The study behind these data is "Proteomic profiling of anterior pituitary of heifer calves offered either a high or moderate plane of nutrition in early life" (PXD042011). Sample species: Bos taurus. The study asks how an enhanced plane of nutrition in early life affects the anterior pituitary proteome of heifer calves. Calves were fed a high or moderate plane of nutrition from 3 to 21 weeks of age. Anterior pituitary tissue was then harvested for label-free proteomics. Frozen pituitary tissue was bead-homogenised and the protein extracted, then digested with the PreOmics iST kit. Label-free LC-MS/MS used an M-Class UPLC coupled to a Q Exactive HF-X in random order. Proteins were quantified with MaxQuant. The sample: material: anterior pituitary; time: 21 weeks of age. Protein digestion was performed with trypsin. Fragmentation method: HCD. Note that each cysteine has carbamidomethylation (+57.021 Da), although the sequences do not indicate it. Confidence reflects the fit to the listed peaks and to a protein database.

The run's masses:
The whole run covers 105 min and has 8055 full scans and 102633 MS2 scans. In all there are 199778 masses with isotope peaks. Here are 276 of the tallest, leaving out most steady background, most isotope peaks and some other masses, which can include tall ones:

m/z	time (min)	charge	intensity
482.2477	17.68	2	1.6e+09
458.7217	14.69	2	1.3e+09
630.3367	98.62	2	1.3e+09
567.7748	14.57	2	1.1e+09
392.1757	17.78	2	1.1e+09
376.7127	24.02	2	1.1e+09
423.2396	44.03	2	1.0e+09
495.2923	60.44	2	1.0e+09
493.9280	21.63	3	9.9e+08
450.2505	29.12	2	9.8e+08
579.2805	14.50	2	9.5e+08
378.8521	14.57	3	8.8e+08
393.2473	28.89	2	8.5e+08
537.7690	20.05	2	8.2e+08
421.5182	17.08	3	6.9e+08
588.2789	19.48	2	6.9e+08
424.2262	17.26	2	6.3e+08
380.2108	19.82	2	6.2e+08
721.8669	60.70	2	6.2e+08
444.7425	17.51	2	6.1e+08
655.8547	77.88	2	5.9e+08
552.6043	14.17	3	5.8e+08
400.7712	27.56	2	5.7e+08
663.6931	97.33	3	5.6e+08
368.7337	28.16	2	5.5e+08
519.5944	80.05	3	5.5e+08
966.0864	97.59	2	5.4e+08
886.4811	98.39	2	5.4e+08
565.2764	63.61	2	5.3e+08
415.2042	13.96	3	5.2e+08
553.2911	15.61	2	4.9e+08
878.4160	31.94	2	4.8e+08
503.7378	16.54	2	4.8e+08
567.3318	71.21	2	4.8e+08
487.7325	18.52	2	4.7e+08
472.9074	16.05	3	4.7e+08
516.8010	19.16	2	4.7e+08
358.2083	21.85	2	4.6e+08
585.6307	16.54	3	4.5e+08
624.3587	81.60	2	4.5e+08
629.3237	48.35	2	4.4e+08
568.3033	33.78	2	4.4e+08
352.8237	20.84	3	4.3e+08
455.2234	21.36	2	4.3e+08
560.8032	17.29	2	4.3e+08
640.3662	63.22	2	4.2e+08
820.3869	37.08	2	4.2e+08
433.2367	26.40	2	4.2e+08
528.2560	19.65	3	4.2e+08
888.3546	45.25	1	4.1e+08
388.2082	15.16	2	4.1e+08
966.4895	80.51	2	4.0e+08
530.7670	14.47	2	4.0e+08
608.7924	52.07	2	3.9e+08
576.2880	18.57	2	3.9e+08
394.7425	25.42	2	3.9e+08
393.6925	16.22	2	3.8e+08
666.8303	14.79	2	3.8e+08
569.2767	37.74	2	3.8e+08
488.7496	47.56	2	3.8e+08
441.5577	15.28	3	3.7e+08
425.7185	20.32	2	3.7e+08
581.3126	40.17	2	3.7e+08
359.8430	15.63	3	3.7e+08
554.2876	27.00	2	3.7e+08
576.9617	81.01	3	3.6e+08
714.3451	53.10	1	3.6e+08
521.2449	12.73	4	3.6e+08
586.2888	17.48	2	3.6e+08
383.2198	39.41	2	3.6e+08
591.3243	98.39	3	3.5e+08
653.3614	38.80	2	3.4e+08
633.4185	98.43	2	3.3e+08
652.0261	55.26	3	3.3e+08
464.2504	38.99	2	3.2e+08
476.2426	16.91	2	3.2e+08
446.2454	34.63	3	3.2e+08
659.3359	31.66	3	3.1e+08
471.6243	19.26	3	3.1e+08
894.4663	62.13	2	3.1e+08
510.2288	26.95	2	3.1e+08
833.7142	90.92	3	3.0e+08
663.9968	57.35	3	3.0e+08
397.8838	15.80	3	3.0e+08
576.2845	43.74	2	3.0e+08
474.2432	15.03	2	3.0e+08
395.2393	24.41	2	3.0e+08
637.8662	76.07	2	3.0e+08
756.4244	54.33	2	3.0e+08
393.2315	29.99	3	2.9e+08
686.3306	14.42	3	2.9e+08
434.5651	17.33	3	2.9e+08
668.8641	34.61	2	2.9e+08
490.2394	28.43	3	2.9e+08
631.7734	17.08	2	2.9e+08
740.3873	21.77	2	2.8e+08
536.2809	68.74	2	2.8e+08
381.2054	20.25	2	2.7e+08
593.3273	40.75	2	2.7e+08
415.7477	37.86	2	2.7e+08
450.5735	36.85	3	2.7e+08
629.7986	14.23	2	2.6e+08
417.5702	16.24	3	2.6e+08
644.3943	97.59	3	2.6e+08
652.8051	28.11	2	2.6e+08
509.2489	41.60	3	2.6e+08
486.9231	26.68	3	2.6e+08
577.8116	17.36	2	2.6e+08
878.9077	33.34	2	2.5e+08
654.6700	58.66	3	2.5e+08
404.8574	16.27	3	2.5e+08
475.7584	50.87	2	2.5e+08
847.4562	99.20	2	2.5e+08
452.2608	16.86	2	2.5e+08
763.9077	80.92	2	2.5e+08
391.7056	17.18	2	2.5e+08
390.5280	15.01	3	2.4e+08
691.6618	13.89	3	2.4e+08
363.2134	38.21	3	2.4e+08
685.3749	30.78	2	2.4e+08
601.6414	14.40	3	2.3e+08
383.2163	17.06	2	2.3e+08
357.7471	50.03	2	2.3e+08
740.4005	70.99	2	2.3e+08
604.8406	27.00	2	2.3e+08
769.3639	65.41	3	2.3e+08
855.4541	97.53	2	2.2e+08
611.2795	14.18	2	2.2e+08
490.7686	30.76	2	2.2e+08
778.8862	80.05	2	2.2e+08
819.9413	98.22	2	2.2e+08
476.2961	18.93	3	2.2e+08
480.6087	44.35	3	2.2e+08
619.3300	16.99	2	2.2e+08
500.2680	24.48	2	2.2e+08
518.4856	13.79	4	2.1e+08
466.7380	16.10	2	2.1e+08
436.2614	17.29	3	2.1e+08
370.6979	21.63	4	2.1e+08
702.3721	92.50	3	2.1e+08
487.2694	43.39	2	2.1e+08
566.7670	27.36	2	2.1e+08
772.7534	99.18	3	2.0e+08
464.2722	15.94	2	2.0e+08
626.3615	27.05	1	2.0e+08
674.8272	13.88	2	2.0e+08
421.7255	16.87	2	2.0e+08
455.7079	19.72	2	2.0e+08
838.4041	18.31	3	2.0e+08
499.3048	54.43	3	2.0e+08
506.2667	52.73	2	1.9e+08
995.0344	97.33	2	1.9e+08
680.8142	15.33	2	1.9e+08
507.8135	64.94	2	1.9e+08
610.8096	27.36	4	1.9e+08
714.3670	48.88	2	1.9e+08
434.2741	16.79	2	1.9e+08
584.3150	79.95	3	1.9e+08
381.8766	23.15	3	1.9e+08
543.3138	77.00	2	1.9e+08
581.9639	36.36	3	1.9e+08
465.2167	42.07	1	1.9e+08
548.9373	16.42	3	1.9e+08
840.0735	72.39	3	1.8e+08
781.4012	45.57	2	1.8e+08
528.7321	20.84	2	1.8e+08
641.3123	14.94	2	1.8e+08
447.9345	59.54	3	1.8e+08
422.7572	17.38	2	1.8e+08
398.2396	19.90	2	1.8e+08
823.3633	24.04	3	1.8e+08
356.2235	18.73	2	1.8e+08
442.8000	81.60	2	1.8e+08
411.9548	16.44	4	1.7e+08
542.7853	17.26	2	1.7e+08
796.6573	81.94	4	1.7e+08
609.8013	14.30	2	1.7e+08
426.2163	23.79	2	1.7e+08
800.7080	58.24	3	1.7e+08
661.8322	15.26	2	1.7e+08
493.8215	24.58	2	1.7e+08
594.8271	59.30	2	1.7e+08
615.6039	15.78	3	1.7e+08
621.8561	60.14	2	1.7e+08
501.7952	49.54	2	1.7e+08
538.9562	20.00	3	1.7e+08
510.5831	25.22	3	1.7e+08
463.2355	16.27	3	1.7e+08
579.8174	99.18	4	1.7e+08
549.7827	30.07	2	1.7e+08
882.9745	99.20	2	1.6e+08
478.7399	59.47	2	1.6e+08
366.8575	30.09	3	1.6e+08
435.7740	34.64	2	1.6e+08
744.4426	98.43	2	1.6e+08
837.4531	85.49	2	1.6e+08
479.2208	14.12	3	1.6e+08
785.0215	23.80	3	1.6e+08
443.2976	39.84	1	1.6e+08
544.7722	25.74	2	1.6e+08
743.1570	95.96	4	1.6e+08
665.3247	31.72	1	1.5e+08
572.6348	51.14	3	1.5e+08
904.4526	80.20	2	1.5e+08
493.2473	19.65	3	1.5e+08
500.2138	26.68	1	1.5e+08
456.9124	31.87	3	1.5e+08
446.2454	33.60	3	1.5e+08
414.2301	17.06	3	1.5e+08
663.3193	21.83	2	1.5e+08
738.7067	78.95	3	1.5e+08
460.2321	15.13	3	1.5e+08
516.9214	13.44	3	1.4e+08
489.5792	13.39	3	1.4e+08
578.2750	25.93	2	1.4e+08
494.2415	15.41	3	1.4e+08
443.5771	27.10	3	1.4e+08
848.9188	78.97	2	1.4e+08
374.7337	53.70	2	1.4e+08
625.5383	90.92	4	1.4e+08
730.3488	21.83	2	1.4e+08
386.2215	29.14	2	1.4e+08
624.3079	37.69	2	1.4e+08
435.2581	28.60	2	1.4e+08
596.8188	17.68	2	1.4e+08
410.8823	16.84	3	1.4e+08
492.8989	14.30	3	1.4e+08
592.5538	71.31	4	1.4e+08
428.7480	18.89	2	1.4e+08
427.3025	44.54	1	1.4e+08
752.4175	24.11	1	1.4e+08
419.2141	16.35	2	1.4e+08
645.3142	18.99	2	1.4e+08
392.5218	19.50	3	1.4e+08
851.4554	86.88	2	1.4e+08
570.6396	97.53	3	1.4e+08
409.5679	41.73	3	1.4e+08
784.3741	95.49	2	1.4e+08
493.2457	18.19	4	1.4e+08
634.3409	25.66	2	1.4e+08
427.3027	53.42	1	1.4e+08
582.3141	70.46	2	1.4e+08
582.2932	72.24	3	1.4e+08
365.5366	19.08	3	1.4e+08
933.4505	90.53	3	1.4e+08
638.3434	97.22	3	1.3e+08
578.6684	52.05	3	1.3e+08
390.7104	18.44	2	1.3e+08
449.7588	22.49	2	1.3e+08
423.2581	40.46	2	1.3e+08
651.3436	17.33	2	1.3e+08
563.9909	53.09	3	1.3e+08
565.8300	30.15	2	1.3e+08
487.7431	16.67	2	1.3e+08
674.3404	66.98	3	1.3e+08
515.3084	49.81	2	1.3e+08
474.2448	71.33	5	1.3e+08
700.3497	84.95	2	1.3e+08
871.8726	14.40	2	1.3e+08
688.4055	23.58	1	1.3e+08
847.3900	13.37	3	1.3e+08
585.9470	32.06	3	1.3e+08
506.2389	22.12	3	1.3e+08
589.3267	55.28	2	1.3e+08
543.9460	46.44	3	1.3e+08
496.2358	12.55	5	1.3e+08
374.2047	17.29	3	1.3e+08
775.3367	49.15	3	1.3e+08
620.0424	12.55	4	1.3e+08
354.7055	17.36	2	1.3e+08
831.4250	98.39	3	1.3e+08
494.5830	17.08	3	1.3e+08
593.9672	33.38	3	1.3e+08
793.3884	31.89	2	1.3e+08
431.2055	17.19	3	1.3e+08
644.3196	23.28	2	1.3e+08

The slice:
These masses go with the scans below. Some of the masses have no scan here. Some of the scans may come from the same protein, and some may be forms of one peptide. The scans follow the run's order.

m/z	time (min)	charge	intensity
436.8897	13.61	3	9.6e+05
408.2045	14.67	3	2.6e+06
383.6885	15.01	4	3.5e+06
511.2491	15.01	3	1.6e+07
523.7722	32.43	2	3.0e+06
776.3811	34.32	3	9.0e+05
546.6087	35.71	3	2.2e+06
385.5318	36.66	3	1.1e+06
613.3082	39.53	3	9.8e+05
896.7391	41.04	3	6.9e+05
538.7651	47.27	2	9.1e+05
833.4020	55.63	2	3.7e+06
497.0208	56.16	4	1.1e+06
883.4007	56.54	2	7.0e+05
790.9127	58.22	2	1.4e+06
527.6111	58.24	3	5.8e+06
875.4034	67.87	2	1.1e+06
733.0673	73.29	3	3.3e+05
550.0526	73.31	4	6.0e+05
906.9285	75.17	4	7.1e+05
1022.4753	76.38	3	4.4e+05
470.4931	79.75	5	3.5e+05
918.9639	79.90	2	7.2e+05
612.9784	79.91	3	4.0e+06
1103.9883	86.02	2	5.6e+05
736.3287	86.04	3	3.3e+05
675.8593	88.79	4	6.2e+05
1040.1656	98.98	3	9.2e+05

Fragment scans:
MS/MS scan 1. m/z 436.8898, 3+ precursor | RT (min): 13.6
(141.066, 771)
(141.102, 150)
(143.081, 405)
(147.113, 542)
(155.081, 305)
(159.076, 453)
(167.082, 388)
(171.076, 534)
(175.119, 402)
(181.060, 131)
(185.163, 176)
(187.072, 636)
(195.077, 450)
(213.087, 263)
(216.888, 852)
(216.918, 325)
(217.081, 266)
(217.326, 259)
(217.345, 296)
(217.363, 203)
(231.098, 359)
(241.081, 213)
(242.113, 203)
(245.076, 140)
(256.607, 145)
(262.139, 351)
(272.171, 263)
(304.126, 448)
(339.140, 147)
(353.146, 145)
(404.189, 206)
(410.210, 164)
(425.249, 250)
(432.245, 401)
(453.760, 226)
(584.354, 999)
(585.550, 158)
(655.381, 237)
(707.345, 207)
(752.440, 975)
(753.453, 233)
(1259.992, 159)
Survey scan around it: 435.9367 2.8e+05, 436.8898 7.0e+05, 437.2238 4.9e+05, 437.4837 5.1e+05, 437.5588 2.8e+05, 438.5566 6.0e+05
Marked peaks:
175.12	y1 +R
272.17	y2 +P
584.35	y5 +PSK
655.38	y6 +A
752.44	y7 +P
425.25	y8(2+) +P
453.76	y9(2+) +G
187.07	b2 +AD
159.08	a2
242.11	int. SGP
Likeliest peptide: ADESGPPAPSKPR
Chance of being right: 99%
Lower-ranked matches: none found

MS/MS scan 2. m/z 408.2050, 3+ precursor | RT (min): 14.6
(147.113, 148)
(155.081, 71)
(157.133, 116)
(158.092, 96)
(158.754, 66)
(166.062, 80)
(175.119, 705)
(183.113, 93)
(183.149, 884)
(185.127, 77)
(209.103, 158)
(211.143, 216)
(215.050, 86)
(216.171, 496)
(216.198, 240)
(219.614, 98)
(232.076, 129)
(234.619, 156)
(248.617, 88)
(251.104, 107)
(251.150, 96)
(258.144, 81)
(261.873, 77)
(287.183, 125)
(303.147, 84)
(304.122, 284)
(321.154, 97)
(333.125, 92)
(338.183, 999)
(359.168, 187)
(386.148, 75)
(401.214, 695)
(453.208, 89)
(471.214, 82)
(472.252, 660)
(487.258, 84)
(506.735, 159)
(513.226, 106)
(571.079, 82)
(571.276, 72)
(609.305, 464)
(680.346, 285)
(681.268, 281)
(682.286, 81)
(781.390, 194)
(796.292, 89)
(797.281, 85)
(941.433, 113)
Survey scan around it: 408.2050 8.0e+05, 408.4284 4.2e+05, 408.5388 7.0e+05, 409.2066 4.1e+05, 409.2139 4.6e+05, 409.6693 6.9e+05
Marked peaks:
175.12	y1 +R
401.21	y3 +PE
472.25	y4 +A
609.31	y5 +H
680.35	y6 +A
781.39	y7 +T
941.43	y8 +C
471.21	y8(2+)
506.74	y9(2+) +A
211.14	b2 +PL
158.09	y1-NH3
183.15	a2
157.13	int. LA-CO
185.13	int. LA
209.10	int. AH
232.08	int. AC
333.13	int. ACT
Likeliest peptide: PLACTAHAPER
Chance of being right: 99%
Lower-ranked matches: none found

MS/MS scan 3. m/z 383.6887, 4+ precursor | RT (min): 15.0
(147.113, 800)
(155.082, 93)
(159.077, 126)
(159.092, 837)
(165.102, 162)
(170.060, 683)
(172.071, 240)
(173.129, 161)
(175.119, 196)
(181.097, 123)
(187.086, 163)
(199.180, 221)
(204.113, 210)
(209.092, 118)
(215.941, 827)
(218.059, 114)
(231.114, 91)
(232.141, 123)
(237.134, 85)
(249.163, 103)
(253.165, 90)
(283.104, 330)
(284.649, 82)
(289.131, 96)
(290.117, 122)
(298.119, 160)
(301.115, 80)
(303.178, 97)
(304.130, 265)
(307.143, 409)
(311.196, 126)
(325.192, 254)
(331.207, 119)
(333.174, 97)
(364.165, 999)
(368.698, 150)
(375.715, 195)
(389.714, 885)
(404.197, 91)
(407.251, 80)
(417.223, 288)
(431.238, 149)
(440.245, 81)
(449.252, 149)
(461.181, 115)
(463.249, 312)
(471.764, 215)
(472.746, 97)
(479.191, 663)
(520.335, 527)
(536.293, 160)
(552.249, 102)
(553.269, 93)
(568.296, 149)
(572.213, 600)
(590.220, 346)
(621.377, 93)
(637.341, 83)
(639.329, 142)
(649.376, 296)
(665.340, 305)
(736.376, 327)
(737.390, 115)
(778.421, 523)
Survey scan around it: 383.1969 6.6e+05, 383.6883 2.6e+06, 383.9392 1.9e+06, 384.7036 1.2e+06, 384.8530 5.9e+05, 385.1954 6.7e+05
Marked peaks:
147.11	y1 +K
307.14	y2 +C
364.17	y3 +G
479.19	y4 +D
304.13	y5(2+) +Q
520.34	b4
649.38	b5 +E
325.19	b5(2+)
778.42	b6 +E
389.71	b6(2+)
463.25	b7(2+) +F
289.13	y2-H2O
290.12	y2-NH3
461.18	y4-H2O
590.22	y5-NH3
199.18	a2
218.06	int. GC
301.12	int. QDG
407.25	int. LRH
536.29	int. LRHE
552.25	int. RHEE
Likeliest peptide: ILRHEEFQDGCK
Chance of being right: 99%
Lower-ranked matches: none found

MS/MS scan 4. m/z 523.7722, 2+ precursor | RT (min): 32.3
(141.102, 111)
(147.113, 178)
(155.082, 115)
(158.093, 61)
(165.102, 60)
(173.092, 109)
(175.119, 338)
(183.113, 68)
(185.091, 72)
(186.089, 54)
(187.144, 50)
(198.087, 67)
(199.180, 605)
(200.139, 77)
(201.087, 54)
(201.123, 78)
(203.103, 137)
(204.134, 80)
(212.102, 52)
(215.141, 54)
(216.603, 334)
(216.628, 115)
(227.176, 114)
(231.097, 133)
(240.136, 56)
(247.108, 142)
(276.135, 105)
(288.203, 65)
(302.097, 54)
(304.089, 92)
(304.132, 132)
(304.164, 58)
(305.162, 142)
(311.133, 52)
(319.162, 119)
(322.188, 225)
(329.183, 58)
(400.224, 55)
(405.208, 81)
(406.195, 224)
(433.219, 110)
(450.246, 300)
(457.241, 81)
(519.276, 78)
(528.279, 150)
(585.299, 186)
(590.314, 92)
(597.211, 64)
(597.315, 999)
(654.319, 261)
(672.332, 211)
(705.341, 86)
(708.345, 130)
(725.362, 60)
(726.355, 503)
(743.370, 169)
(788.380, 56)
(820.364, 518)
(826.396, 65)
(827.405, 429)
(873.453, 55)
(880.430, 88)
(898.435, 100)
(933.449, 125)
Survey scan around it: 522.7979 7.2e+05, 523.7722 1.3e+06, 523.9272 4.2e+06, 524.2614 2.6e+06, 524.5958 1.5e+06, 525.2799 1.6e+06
Marked peaks:
147.11	y1 +K
319.16	y3 +GD
406.20	y4 +S
519.28	y5 +I
590.31	y6 +A
705.34	y7 +D
820.36	y8 +D
933.45	y9 +L
227.18	b2 +LL
199.18	a2
302.10	int. DDA
329.18	int. AISG
Likeliest peptide: LLDDAISGDK
Chance of being right: 99%
Lower-ranked matches: none found

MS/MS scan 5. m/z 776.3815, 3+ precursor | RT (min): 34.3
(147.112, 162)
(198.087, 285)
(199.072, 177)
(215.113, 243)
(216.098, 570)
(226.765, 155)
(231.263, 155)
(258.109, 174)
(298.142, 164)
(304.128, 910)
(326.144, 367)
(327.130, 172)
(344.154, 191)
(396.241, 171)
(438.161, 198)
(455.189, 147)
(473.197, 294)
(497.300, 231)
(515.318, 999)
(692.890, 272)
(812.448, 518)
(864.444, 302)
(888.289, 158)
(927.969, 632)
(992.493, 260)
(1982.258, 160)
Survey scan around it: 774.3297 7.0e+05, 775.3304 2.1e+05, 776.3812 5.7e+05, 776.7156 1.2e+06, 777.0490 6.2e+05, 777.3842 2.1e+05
Marked peaks:
147.11	y1 +K
515.32	y5
812.45	y8 +PAE
927.97	y19(2+)
992.49	y20(2+) +E
216.10	b3 +AGS
344.15	b4 +Q
473.20	b5 +E
198.09	b3-H2O
326.14	b4-H2O
327.13	b4-NH3
455.19	b5-H2O
258.11	int. QE
Likeliest peptide: AGSQEGASMEGSRPAVPAEPGTLK
Chance of being right: 90%
Lower-ranked matches: none found

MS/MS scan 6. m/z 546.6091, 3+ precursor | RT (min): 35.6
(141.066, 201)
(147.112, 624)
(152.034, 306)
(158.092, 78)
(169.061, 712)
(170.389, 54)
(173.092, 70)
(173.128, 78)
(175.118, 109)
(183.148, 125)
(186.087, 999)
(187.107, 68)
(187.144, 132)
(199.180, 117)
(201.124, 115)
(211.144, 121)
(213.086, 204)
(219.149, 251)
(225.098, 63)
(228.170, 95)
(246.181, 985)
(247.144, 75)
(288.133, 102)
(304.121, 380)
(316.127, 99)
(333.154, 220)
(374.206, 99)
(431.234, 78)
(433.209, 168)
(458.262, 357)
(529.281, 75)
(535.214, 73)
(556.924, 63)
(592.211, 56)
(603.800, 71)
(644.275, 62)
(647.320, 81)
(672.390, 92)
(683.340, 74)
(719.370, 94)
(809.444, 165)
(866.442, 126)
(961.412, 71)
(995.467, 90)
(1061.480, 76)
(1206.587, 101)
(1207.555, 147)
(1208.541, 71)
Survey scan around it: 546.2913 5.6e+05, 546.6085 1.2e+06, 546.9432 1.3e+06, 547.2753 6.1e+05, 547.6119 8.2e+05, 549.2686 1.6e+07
Marked peaks:
147.11	y1 +K
246.18	y2 +V
458.26	y4 +PD
672.39	y6 +TL
809.44	y7 +H
1206.59	y10 +MEH
603.80	y10(2+)
186.09	b2 +GQ
333.15	b3 +F
228.17	y2-H2O
169.06	b2-NH3
316.13	b3-NH3
158.09	a2
183.15	int. LP-CO
211.14	int. LP
213.09	int. PD
219.15	int. FV-CO
247.14	int. FV
Likeliest peptide: GQFVMEHHTLPDVK
Chance of being right: 99%
Lower-ranked matches: none found

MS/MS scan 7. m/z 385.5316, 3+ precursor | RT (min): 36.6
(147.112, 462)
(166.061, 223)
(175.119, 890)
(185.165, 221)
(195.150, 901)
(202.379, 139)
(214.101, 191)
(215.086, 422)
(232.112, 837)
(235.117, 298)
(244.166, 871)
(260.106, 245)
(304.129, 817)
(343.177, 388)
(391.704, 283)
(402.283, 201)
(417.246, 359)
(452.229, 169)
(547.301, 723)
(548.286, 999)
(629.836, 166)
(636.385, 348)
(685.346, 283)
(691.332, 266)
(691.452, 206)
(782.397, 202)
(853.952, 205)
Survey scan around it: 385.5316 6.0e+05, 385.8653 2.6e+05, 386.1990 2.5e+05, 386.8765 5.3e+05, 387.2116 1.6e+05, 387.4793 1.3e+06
Marked peaks:
175.12	y1 +R
417.25	y3 +IE
548.29	y4 +M
685.35	y5 +H
343.18	y5(2+)
782.40	y6 +P
391.70	y6(2+)
260.11	b2 +CV
452.23	b4-H2O
232.11	a2
235.12	int. PH
Likeliest peptide: CVLPHMIER
Chance of being right: 99%
Lower-ranked matches: none found

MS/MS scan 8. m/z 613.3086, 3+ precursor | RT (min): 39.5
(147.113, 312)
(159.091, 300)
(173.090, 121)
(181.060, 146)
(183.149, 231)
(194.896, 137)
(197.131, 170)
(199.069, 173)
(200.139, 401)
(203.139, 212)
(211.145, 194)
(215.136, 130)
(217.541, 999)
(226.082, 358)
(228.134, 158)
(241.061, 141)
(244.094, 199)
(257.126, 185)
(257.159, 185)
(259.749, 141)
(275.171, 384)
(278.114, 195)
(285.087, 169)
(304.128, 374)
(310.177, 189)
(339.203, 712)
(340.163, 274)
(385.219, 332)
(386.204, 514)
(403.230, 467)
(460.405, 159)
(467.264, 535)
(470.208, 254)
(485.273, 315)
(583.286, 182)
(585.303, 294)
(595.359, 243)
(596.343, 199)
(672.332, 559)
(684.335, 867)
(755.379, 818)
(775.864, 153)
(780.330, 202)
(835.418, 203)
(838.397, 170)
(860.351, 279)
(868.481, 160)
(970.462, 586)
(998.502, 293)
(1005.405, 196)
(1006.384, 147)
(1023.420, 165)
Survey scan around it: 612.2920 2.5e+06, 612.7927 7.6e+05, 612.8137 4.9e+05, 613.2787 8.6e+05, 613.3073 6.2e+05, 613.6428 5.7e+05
Marked peaks:
147.11	y1 +K
310.18	y2 +Y
470.21	y3 +C
583.29	y4 +L
684.34	y5 +T
755.38	y6 +A
585.30	b5
672.33	b6 +S
970.46	b9 +PSN
838.40	b8-H2O
385.22	int. VRE
386.20	int. SNLA
Likeliest peptide: AVREESPSNLATLCYK
Chance of being right: 99%
Lower-ranked matches: none found

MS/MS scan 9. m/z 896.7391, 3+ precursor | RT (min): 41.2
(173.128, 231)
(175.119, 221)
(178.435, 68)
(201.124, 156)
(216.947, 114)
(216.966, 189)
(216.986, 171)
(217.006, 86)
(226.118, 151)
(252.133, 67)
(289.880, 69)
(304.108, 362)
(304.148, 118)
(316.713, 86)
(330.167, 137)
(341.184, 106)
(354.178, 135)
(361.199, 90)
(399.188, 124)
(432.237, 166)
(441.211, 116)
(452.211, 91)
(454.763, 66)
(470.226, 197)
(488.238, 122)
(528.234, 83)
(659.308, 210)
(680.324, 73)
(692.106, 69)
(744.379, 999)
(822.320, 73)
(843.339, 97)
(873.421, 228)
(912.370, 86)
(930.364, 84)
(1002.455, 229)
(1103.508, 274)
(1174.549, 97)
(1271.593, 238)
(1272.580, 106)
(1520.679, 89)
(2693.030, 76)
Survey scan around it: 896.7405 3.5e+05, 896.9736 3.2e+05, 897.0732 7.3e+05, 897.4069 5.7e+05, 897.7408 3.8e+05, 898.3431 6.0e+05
Marked peaks:
175.12	y1 +R
361.20	y2 +W
432.24	y3 +A
744.38	y6 +PSQ
873.42	y7 +E
1002.46	y8 +E
1103.51	y9 +T
1174.55	y10 +A
1271.59	y11 +P
201.12	b2 +SL
330.17	b3 +E
488.24	b5 +SA
399.19	b4-H2O
470.23	b5-H2O
173.13	a2
226.12	int. PQ
354.18	int. PQQ
441.21	int. PQQS
528.23	int. PATEE
Likeliest peptide: SLESAPQQSSAEDSPATEEPSQAWR
Chance of being right: 99%
Lower-ranked matches: none found

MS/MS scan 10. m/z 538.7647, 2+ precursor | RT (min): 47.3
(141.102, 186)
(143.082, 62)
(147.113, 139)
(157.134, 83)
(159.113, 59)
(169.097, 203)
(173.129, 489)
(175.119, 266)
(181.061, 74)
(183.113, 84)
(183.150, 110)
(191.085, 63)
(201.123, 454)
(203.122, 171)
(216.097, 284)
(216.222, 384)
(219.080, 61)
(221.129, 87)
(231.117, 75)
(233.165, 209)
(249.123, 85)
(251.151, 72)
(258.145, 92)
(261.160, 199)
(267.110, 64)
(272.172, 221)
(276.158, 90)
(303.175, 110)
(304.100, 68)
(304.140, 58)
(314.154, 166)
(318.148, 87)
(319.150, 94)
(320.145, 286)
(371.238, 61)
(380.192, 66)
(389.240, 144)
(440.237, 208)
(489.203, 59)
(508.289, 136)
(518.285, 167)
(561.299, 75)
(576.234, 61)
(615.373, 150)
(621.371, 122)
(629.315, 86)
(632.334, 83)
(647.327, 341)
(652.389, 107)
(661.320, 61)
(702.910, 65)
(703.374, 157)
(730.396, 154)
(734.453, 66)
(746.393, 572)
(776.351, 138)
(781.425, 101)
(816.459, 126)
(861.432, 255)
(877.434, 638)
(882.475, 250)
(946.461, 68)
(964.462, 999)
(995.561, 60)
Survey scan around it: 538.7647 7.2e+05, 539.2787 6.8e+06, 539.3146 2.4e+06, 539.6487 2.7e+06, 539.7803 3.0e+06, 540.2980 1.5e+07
Marked peaks:
175.12	y1 +R
272.17	y2 +P
371.24	y3 +V
615.37	y5 +ML
730.40	y6 +D
861.43	y7 +M
216.10	b2 +SQ
Likeliest peptide: SQMDMLVPR
Chance of being right: 90%
Lower-ranked matches: none found

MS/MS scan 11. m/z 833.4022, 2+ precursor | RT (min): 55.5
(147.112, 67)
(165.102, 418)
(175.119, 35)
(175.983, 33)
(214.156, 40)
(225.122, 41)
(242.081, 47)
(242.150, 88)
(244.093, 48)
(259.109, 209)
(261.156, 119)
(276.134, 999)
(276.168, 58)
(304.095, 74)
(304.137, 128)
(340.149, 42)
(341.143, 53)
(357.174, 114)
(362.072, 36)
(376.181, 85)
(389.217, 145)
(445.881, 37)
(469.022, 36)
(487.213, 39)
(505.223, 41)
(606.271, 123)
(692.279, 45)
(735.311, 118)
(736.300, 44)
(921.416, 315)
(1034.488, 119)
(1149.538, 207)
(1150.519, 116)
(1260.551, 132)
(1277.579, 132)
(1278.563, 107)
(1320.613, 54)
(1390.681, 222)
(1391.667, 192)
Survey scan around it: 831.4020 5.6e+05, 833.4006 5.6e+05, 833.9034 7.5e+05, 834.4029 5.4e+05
Marked peaks:
147.11	y1 +K
261.16	y2 +N
376.18	y3 +D
505.22	y4 +E
606.27	y5 +T
735.31	y6 +E
921.42	y8 +SV
1034.49	y9 +I
1149.54	y10 +D
1277.58	y11 +Q
1390.68	y12 +I
276.13	b2 +FQ
389.22	b3 +I
487.21	y4-H2O
1260.55	y11-NH3
259.11	b2-NH3
214.16	int. QI-CO
242.15	int. QI
244.09	int. QD
357.17	int. IQD
Likeliest peptide: FQIQDISVETEDNK
Chance of being right: 99%
Lower-ranked matches: none found

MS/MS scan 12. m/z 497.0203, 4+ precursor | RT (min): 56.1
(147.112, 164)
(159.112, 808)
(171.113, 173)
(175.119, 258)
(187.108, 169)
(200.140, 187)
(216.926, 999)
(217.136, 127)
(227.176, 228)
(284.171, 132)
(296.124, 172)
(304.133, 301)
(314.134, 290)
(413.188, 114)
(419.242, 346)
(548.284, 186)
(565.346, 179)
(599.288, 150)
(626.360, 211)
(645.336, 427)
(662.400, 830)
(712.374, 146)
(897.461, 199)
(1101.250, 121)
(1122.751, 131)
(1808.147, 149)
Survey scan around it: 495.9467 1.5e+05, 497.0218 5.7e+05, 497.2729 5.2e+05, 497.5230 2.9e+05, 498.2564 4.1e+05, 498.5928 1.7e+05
Marked peaks:
147.11	y1 +K
284.17	y2 +H
565.35	y5 +PAI
662.40	y6 +P
187.11	b2 +SV
599.29	b5 +FHQ
712.37	b6 +L
897.46	b8 +AN
159.11	a2
296.12	int. PTD-H2O
314.13	int. PTD
419.24	int. PAIH
Likeliest peptide: SVFHQLANLPTDPPAIHK
Chance of being right: 90%
Lower-ranked matches: none found

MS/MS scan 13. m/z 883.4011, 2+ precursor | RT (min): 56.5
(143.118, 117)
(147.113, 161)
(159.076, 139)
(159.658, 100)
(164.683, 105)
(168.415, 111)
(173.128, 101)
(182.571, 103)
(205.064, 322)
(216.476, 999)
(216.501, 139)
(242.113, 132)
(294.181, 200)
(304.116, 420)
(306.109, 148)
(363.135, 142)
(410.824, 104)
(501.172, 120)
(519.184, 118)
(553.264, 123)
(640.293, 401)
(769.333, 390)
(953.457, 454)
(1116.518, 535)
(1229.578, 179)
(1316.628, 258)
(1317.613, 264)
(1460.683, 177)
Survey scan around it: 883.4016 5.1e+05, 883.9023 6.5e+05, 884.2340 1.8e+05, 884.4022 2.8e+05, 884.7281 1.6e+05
Marked peaks:
147.11	y1 +K
294.18	y2 +F
553.26	y5 +GSD
640.29	y6 +S
769.33	y7 +E
953.46	y9 +AL
1116.52	y10 +Y
1316.63	y12 +SL
1460.68	y14 +GS
159.08	b2 +SA
306.11	b3 +M[+15.9949]
363.14	b4 +G
242.11	b3-CH4SO
519.18	b6-H2O
205.06	int. M[+15.9949]G
Likeliest peptide: SAM[+15.9949]GSSLYALESGSDFK
Chance of being right: 99%
Lower-ranked matches: none found

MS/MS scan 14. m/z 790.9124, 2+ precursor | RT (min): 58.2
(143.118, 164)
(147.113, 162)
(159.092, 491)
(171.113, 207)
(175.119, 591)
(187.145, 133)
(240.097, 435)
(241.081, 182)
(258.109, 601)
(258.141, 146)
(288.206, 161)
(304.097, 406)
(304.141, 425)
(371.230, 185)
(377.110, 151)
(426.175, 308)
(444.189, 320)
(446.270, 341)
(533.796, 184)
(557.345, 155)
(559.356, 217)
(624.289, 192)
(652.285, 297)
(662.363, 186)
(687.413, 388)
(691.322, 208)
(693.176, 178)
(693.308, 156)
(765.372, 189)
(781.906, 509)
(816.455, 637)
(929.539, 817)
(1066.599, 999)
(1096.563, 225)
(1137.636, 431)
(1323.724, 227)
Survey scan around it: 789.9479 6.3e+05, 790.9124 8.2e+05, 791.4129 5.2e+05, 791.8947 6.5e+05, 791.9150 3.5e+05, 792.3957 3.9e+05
Marked peaks:
175.12	y1 +R
288.21	y2 +I
446.27	y4 +SA
559.36	y5 +L
687.41	y6 +Q
816.46	y7 +E
929.54	y8 +L
1066.60	y9 +H
533.80	y9(2+)
1137.64	y10 +A
1323.72	y11 +W
662.36	y11(2+)
258.11	b2 +EQ
444.19	b3 +W
652.29	b5 +AH
765.37	b6 +L
240.10	b2-H2O
241.08	b2-NH3
426.18	b3-H2O
624.29	a5
781.91	prec-H2O(2+)
159.09	immonium W
Likeliest peptide: EQWAHLEQLSAIR
Chance of being right: 99%
Lower-ranked matches: none found

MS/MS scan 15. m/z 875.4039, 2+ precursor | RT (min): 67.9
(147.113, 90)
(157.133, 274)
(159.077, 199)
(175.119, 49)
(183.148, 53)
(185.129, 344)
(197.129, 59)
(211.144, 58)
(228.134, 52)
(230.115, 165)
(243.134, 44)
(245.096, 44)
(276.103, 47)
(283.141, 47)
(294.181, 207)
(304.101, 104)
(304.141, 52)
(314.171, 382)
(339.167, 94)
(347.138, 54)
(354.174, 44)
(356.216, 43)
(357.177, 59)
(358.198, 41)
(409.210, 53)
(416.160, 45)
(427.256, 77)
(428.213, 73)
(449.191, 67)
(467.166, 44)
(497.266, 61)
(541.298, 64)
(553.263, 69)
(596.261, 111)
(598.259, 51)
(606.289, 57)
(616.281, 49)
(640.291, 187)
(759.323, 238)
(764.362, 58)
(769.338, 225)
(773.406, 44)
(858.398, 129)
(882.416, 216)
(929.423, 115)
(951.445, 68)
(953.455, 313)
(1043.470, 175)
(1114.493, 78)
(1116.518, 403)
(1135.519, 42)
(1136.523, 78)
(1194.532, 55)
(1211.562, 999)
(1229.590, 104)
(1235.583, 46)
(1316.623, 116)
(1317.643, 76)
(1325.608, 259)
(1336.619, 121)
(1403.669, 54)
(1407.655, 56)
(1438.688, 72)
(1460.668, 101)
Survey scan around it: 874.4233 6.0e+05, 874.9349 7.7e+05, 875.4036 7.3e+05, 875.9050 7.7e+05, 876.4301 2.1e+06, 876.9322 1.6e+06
Against scan 13, this peptide measures about 15.99 Da lighter. Recurring here: scan 13's y2, y5, y6, y7, y9, y10, y12 and y14. Shifted by that mass: scan 13's b4 to 347.14.
Marked peaks:
147.11	y1 +K
294.18	y2 +F
409.21	y3 +D
553.26	y5 +GS
640.29	y6 +S
769.34	y7 +E
882.42	y8 +L
953.46	y9 +A
1116.52	y10 +Y
1229.59	y11 +L
1316.62	y12 +S
1403.67	y13 +S
1460.67	y14 +G
159.08	b2 +SA
347.14	b4 +MG
606.29	y11-H2O(2+)
416.16	b5-H2O
616.28	b7-H2O
276.10	int. MGS
314.17	int. ALE
Likeliest peptide: SAMGSSLYALESGSDFK
Chance of being right: 99%
Lower-ranked matches: none found

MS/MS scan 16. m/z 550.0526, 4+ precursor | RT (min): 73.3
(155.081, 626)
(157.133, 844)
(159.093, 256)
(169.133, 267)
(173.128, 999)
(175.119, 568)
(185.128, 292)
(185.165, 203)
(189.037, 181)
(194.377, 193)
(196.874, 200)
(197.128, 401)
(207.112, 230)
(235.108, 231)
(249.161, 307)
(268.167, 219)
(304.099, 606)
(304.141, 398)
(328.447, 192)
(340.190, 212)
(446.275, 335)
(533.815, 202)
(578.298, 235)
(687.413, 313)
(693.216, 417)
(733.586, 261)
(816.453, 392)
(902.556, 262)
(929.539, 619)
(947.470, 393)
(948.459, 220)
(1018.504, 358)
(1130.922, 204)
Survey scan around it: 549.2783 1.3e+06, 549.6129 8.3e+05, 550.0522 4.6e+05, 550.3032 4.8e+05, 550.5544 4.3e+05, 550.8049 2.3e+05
Relative to scan 14, the neutral mass is about 616.37 Da heavier. Recurring here: that scan's y1, y4, y6, y7 and y8.
Marked peaks:
175.12	y1 +R
446.28	y4 +SAI
687.41	y6 +QL
816.45	y7 +E
929.54	y8 +L
185.13	b2 +IA
157.13	a2
159.09	immonium W
Likeliest peptide: IAYIREQWAHLEQLSAIR
Chance of being right: 90%
Lower-ranked matches: none found

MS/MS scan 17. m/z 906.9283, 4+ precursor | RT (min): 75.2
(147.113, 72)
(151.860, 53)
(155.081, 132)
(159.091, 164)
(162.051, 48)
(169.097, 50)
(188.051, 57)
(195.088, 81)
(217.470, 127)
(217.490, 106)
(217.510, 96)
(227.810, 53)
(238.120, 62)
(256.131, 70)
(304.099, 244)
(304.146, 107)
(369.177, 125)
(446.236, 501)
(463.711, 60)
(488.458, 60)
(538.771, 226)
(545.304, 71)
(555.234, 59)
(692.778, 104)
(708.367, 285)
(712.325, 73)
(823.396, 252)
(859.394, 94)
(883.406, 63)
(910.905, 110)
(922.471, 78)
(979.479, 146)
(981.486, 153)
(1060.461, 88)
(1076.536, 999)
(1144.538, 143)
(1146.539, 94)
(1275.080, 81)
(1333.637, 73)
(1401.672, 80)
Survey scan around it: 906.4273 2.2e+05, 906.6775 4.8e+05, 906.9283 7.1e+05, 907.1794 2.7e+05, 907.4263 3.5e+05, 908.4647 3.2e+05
Marked peaks:
446.24	y4
545.30	y5 +V
708.37	y6 +Y
823.40	y7 +D
922.47	y8 +V
979.48	y9 +G
1076.54	y10 +P
538.77	y10(2+)
195.09	b2 +HG
712.33	b7
859.39	b8 +F
1146.54	b11 +TSV
155.08	int. PG
169.10	int. PA
238.12	int. PAS-H2O
256.13	int. PAS
369.18	int. PGVD
159.09	immonium W
Likeliest peptide: HGTDLSTFTSVWCATRPSDPASATPGVDYVPSSR via the M+2 peak
Chance of being right: 90%
Lower-ranked matches: none found

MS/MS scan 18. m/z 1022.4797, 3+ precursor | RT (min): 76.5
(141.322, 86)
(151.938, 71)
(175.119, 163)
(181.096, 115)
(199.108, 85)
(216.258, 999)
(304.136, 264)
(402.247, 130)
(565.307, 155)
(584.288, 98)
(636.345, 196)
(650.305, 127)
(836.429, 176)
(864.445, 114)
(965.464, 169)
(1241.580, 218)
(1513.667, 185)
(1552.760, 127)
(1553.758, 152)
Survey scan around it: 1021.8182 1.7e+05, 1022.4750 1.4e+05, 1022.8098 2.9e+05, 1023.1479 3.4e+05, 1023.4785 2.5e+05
Marked peaks:
175.12	y1 +R
402.25	y3 +QV
565.31	y4 +Y
636.35	y5 +A
836.43	y7 +EA
965.46	y8 +E
1241.58	y10 +EF
1552.76	y13 +PTI
1513.67	b14
650.31	b6-H2O
864.45	b8-H2O
181.10	int. PT-H2O
199.11	int. PT
1553.76	y13+i
Likeliest peptide: NHMATITISNDEDAPTIEFEEAAYQVR
Chance of being right: 90%
Lower-ranked matches: none found

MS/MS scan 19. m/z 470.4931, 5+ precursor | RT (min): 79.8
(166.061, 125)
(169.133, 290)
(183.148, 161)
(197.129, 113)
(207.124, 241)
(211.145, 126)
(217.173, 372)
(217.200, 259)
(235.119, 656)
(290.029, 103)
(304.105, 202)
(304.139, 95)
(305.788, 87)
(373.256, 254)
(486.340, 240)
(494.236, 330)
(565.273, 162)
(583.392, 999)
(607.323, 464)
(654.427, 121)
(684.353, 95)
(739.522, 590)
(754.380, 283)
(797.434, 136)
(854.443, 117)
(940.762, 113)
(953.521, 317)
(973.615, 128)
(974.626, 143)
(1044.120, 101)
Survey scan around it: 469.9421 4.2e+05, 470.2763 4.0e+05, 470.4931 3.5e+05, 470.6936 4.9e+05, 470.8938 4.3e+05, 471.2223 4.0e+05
Marked peaks:
739.52	y6
973.62	y8 +PH
684.35	b6
797.43	b7 +L
953.52	b9 +VG
974.63	y8+i
Likeliest peptide: FLQHGTLVGLLPVPHPILIRK
Chance of being right: 90%
Lower-ranked matches: none found
Apparently also in the isolation window: HLQDLFAPLVVR/3 at m/z 469.94, with y3 373.26, y4 486.34, b4 494.24, y5 583.39, b5 607.32

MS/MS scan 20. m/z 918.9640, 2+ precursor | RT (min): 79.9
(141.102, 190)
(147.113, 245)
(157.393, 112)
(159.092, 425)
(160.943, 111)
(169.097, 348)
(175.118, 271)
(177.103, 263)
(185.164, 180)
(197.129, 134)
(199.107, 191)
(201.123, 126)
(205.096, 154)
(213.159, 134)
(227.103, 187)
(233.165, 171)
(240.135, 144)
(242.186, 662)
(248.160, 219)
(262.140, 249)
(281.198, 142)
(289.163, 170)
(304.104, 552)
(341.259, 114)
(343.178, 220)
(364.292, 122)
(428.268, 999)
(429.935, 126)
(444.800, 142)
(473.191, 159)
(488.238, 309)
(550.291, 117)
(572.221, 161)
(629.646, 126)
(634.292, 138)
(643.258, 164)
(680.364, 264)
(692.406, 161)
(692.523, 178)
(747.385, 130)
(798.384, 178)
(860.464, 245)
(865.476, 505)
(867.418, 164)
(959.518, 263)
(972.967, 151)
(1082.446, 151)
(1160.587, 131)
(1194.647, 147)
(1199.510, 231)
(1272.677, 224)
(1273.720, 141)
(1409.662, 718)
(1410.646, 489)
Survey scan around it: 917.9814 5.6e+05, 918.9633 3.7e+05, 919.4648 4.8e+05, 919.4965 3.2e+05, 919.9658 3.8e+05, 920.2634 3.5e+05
Marked peaks:
147.11	y1 +K
248.16	y2 +T
680.36	y6
1199.51	y11
1409.66	y13 +PL
798.38	y14(2+) +W
242.19	b2 +LK
428.27	b3 +W
159.09	immonium W
Likeliest peptide: LKWPLSEMGDGVFETK
Chance of being right: 90%
Lower-ranked matches: none found

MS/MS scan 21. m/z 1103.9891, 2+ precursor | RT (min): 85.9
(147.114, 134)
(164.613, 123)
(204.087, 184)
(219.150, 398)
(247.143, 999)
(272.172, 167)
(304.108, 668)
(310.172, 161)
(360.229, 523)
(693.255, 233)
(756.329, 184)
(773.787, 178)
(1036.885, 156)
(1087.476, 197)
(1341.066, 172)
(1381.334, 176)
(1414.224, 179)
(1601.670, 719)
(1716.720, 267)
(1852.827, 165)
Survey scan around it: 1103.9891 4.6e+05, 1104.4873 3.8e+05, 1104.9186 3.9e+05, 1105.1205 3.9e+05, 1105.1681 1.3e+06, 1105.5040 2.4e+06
Marked peaks:
147.11	y1 +K
310.17	y2 +Y
756.33	y6
1087.48	y9 +MSL
1601.67	y14
1716.72	y15 +D
247.14	b2 +VF
360.23	b3 +L
219.15	a2
Likeliest peptide: VFLMDPNTSDMSLAEMDYK
Chance of being right: 90%
Lower-ranked matches: none found

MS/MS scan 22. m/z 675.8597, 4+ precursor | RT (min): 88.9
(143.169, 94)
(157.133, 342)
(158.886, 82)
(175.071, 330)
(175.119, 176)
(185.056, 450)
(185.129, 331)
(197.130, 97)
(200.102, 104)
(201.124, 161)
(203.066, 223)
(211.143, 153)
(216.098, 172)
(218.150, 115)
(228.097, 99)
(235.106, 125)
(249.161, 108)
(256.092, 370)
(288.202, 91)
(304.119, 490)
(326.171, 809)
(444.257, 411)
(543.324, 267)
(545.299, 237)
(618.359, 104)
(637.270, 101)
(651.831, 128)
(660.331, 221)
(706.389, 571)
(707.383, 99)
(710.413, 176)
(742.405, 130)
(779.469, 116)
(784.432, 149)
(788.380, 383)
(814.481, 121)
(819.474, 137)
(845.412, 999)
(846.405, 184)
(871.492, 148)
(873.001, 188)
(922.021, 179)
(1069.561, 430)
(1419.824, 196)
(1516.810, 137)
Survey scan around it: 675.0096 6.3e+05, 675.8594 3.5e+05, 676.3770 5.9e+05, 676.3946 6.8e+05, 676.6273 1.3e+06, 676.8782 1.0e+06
Marked peaks:
175.12	y1 +R
444.26	y4 +TAP
543.32	y5 +V
706.39	y6 +Y
819.47	y7 +I
1069.56	y9 +SY
203.07	b2 +DS
185.06	b2-H2O
256.09	b3-H2O
175.07	a2
Likeliest peptide: DSAQSFLTVHVPLHVSYIYVTAPR
Chance of being right: 90%
Lower-ranked matches: none found

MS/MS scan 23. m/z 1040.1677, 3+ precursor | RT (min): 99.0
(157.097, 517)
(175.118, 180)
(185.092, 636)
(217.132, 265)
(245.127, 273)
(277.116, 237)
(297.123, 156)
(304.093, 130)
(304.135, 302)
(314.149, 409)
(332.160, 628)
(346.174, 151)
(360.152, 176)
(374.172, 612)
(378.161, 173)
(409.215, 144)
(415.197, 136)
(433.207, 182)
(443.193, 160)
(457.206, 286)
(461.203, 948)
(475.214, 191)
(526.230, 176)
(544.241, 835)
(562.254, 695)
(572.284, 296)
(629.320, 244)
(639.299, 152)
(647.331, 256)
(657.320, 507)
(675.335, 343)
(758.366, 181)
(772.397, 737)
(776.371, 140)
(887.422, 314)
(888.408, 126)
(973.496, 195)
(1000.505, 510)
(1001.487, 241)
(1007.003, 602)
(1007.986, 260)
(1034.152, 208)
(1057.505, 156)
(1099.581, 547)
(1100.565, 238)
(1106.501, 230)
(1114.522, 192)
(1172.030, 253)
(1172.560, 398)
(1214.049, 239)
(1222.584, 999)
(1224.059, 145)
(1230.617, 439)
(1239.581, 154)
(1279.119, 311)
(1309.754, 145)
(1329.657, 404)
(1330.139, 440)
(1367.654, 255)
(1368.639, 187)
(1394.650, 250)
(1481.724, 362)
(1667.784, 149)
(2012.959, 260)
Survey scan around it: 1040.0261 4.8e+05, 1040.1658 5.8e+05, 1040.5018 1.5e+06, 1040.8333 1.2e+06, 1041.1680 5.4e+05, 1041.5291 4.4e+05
Marked peaks:
175.12	y1 +R
409.22	y3 +FS
572.28	y4 +Y
772.40	y6 +SI
887.42	y7 +D
1000.51	y8 +L
1099.58	y9 +V
1230.62	y10 +M
1367.65	y11 +H
1481.72	y12 +N
2012.96	y17
1007.00	y17(2+)
1057.51	y18(2+) +T
1114.52	y19(2+) +N
1222.58	y21(2+) +TD
1279.12	y22(2+) +I
1329.66	y23(2+) +T
185.09	b2 +SP
332.16	b3 +F
461.20	b4 +E
562.25	b5 +T
675.34	b6 +I
776.37	b7 +T
1106.50	b10 +DNT
245.13	y2-NH3
1214.05	y21-NH3(2+)
314.15	b3-H2O
443.19	b4-H2O
544.24	b5-H2O
657.32	b6-H2O
758.37	b7-H2O
157.10	a2
433.21	a4
1034.15	prec-H2O(3+)
277.12	int. FE
346.17	int. TPF
374.17	int. PFE
Likeliest peptide: SPFETITDNTPFTSVNHMVLDSIYFSR
Chance of being right: 99%
Lower-ranked matches: none found

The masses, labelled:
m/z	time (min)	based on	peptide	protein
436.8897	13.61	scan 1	ADESGPPAPSKPR	PDS5A
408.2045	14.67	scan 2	PLACTAHAPER	FRAS1
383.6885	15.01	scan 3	ILRHEEFQDGCK	GLOD4
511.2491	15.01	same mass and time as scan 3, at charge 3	ILRHEEFQDGCK	GLOD4
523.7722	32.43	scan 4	LLDDAISGDK	GLOD4
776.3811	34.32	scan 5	AGSQEGASMEGSRPAVPAEPGTLK	HID1
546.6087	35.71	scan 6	GQFVMEHHTLPDVK	FRAS1
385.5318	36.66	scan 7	CVLPHMIER	DHRS7
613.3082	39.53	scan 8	AVREESPSNLATLCYK	HID1
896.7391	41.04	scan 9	SLESAPQQSSAEDSPATEEPSQAWR	HID1
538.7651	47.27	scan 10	SQMDMLVPR	MFN2
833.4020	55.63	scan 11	FQIQDISVETEDNK	SPTBN1
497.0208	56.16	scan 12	SVFHQLANLPTDPPAIHK	HID1
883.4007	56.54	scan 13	SAM[+15.9949]GSSLYALESGSDFK	FRAS1
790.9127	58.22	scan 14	EQWAHLEQLSAIR	SPTBN1
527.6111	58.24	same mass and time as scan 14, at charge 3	EQWAHLEQLSAIR	SPTBN1
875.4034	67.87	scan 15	SAMGSSLYALESGSDFK	FRAS1
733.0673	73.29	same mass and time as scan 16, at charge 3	IAYIREQWAHLEQLSAIR	SPTBN1
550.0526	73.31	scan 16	IAYIREQWAHLEQLSAIR	SPTBN1
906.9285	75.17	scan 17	HGTDLSTFTSVWCATRPSDPASATPGVDYVPSSR via the M+2 peak	FRAS1
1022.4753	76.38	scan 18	NHMATITISNDEDAPTIEFEEAAYQVR	FRAS1
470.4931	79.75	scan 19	FLQHGTLVGLLPVPHPILIRK	HID1
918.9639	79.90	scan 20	LKWPLSEMGDGVFETK	GLOD4
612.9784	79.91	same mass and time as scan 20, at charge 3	LKWPLSEMGDGVFETK	GLOD4
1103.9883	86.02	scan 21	VFLMDPNTSDMSLAEMDYK	FRAS1
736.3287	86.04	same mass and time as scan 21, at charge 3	VFLMDPNTSDMSLAEMDYK	FRAS1
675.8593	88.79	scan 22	DSAQSFLTVHVPLHVSYIYVTAPR	FRAS1
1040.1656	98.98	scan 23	SPFETITDNTPFTSVNHMVLDSIYFSR	FRAS1

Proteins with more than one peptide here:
- Scans 2, 6, 13, 15, 17, 18, 21, 22 and 23: 8 peptides of Fraser extracellular matrix complex subunit 1 (FRAS1, F1N740). These scans cover residues 2714-2730, 2822-2855, 3024-3050, 3241-3267, 3464-3487, 3548-3561, 3630-3640 and 3672-3690 of its 4010 residues.
- Scans 3, 4 and 20: 3 peptides of Glyoxalase domain containing 4 (GLOD4, A0ABI0P357). These scans cover residues 68-79, 140-155 and 311-320 of its 335 residues.
- Scans 5, 8, 9, 12 and 19: 5 peptides of HID1 domain containing (HID1, A0AAF6DLN3). These scans cover residues 57-72, 559-576, 591-614, 640-664 and 726-746 of its 788 residues.
- Scans 11, 14 and 16: 3 peptides of Spectrin beta chain (SPTBN1, A0A3Q1MXU7). These scans cover residues 157-170 and 719-736 of its 2363 residues.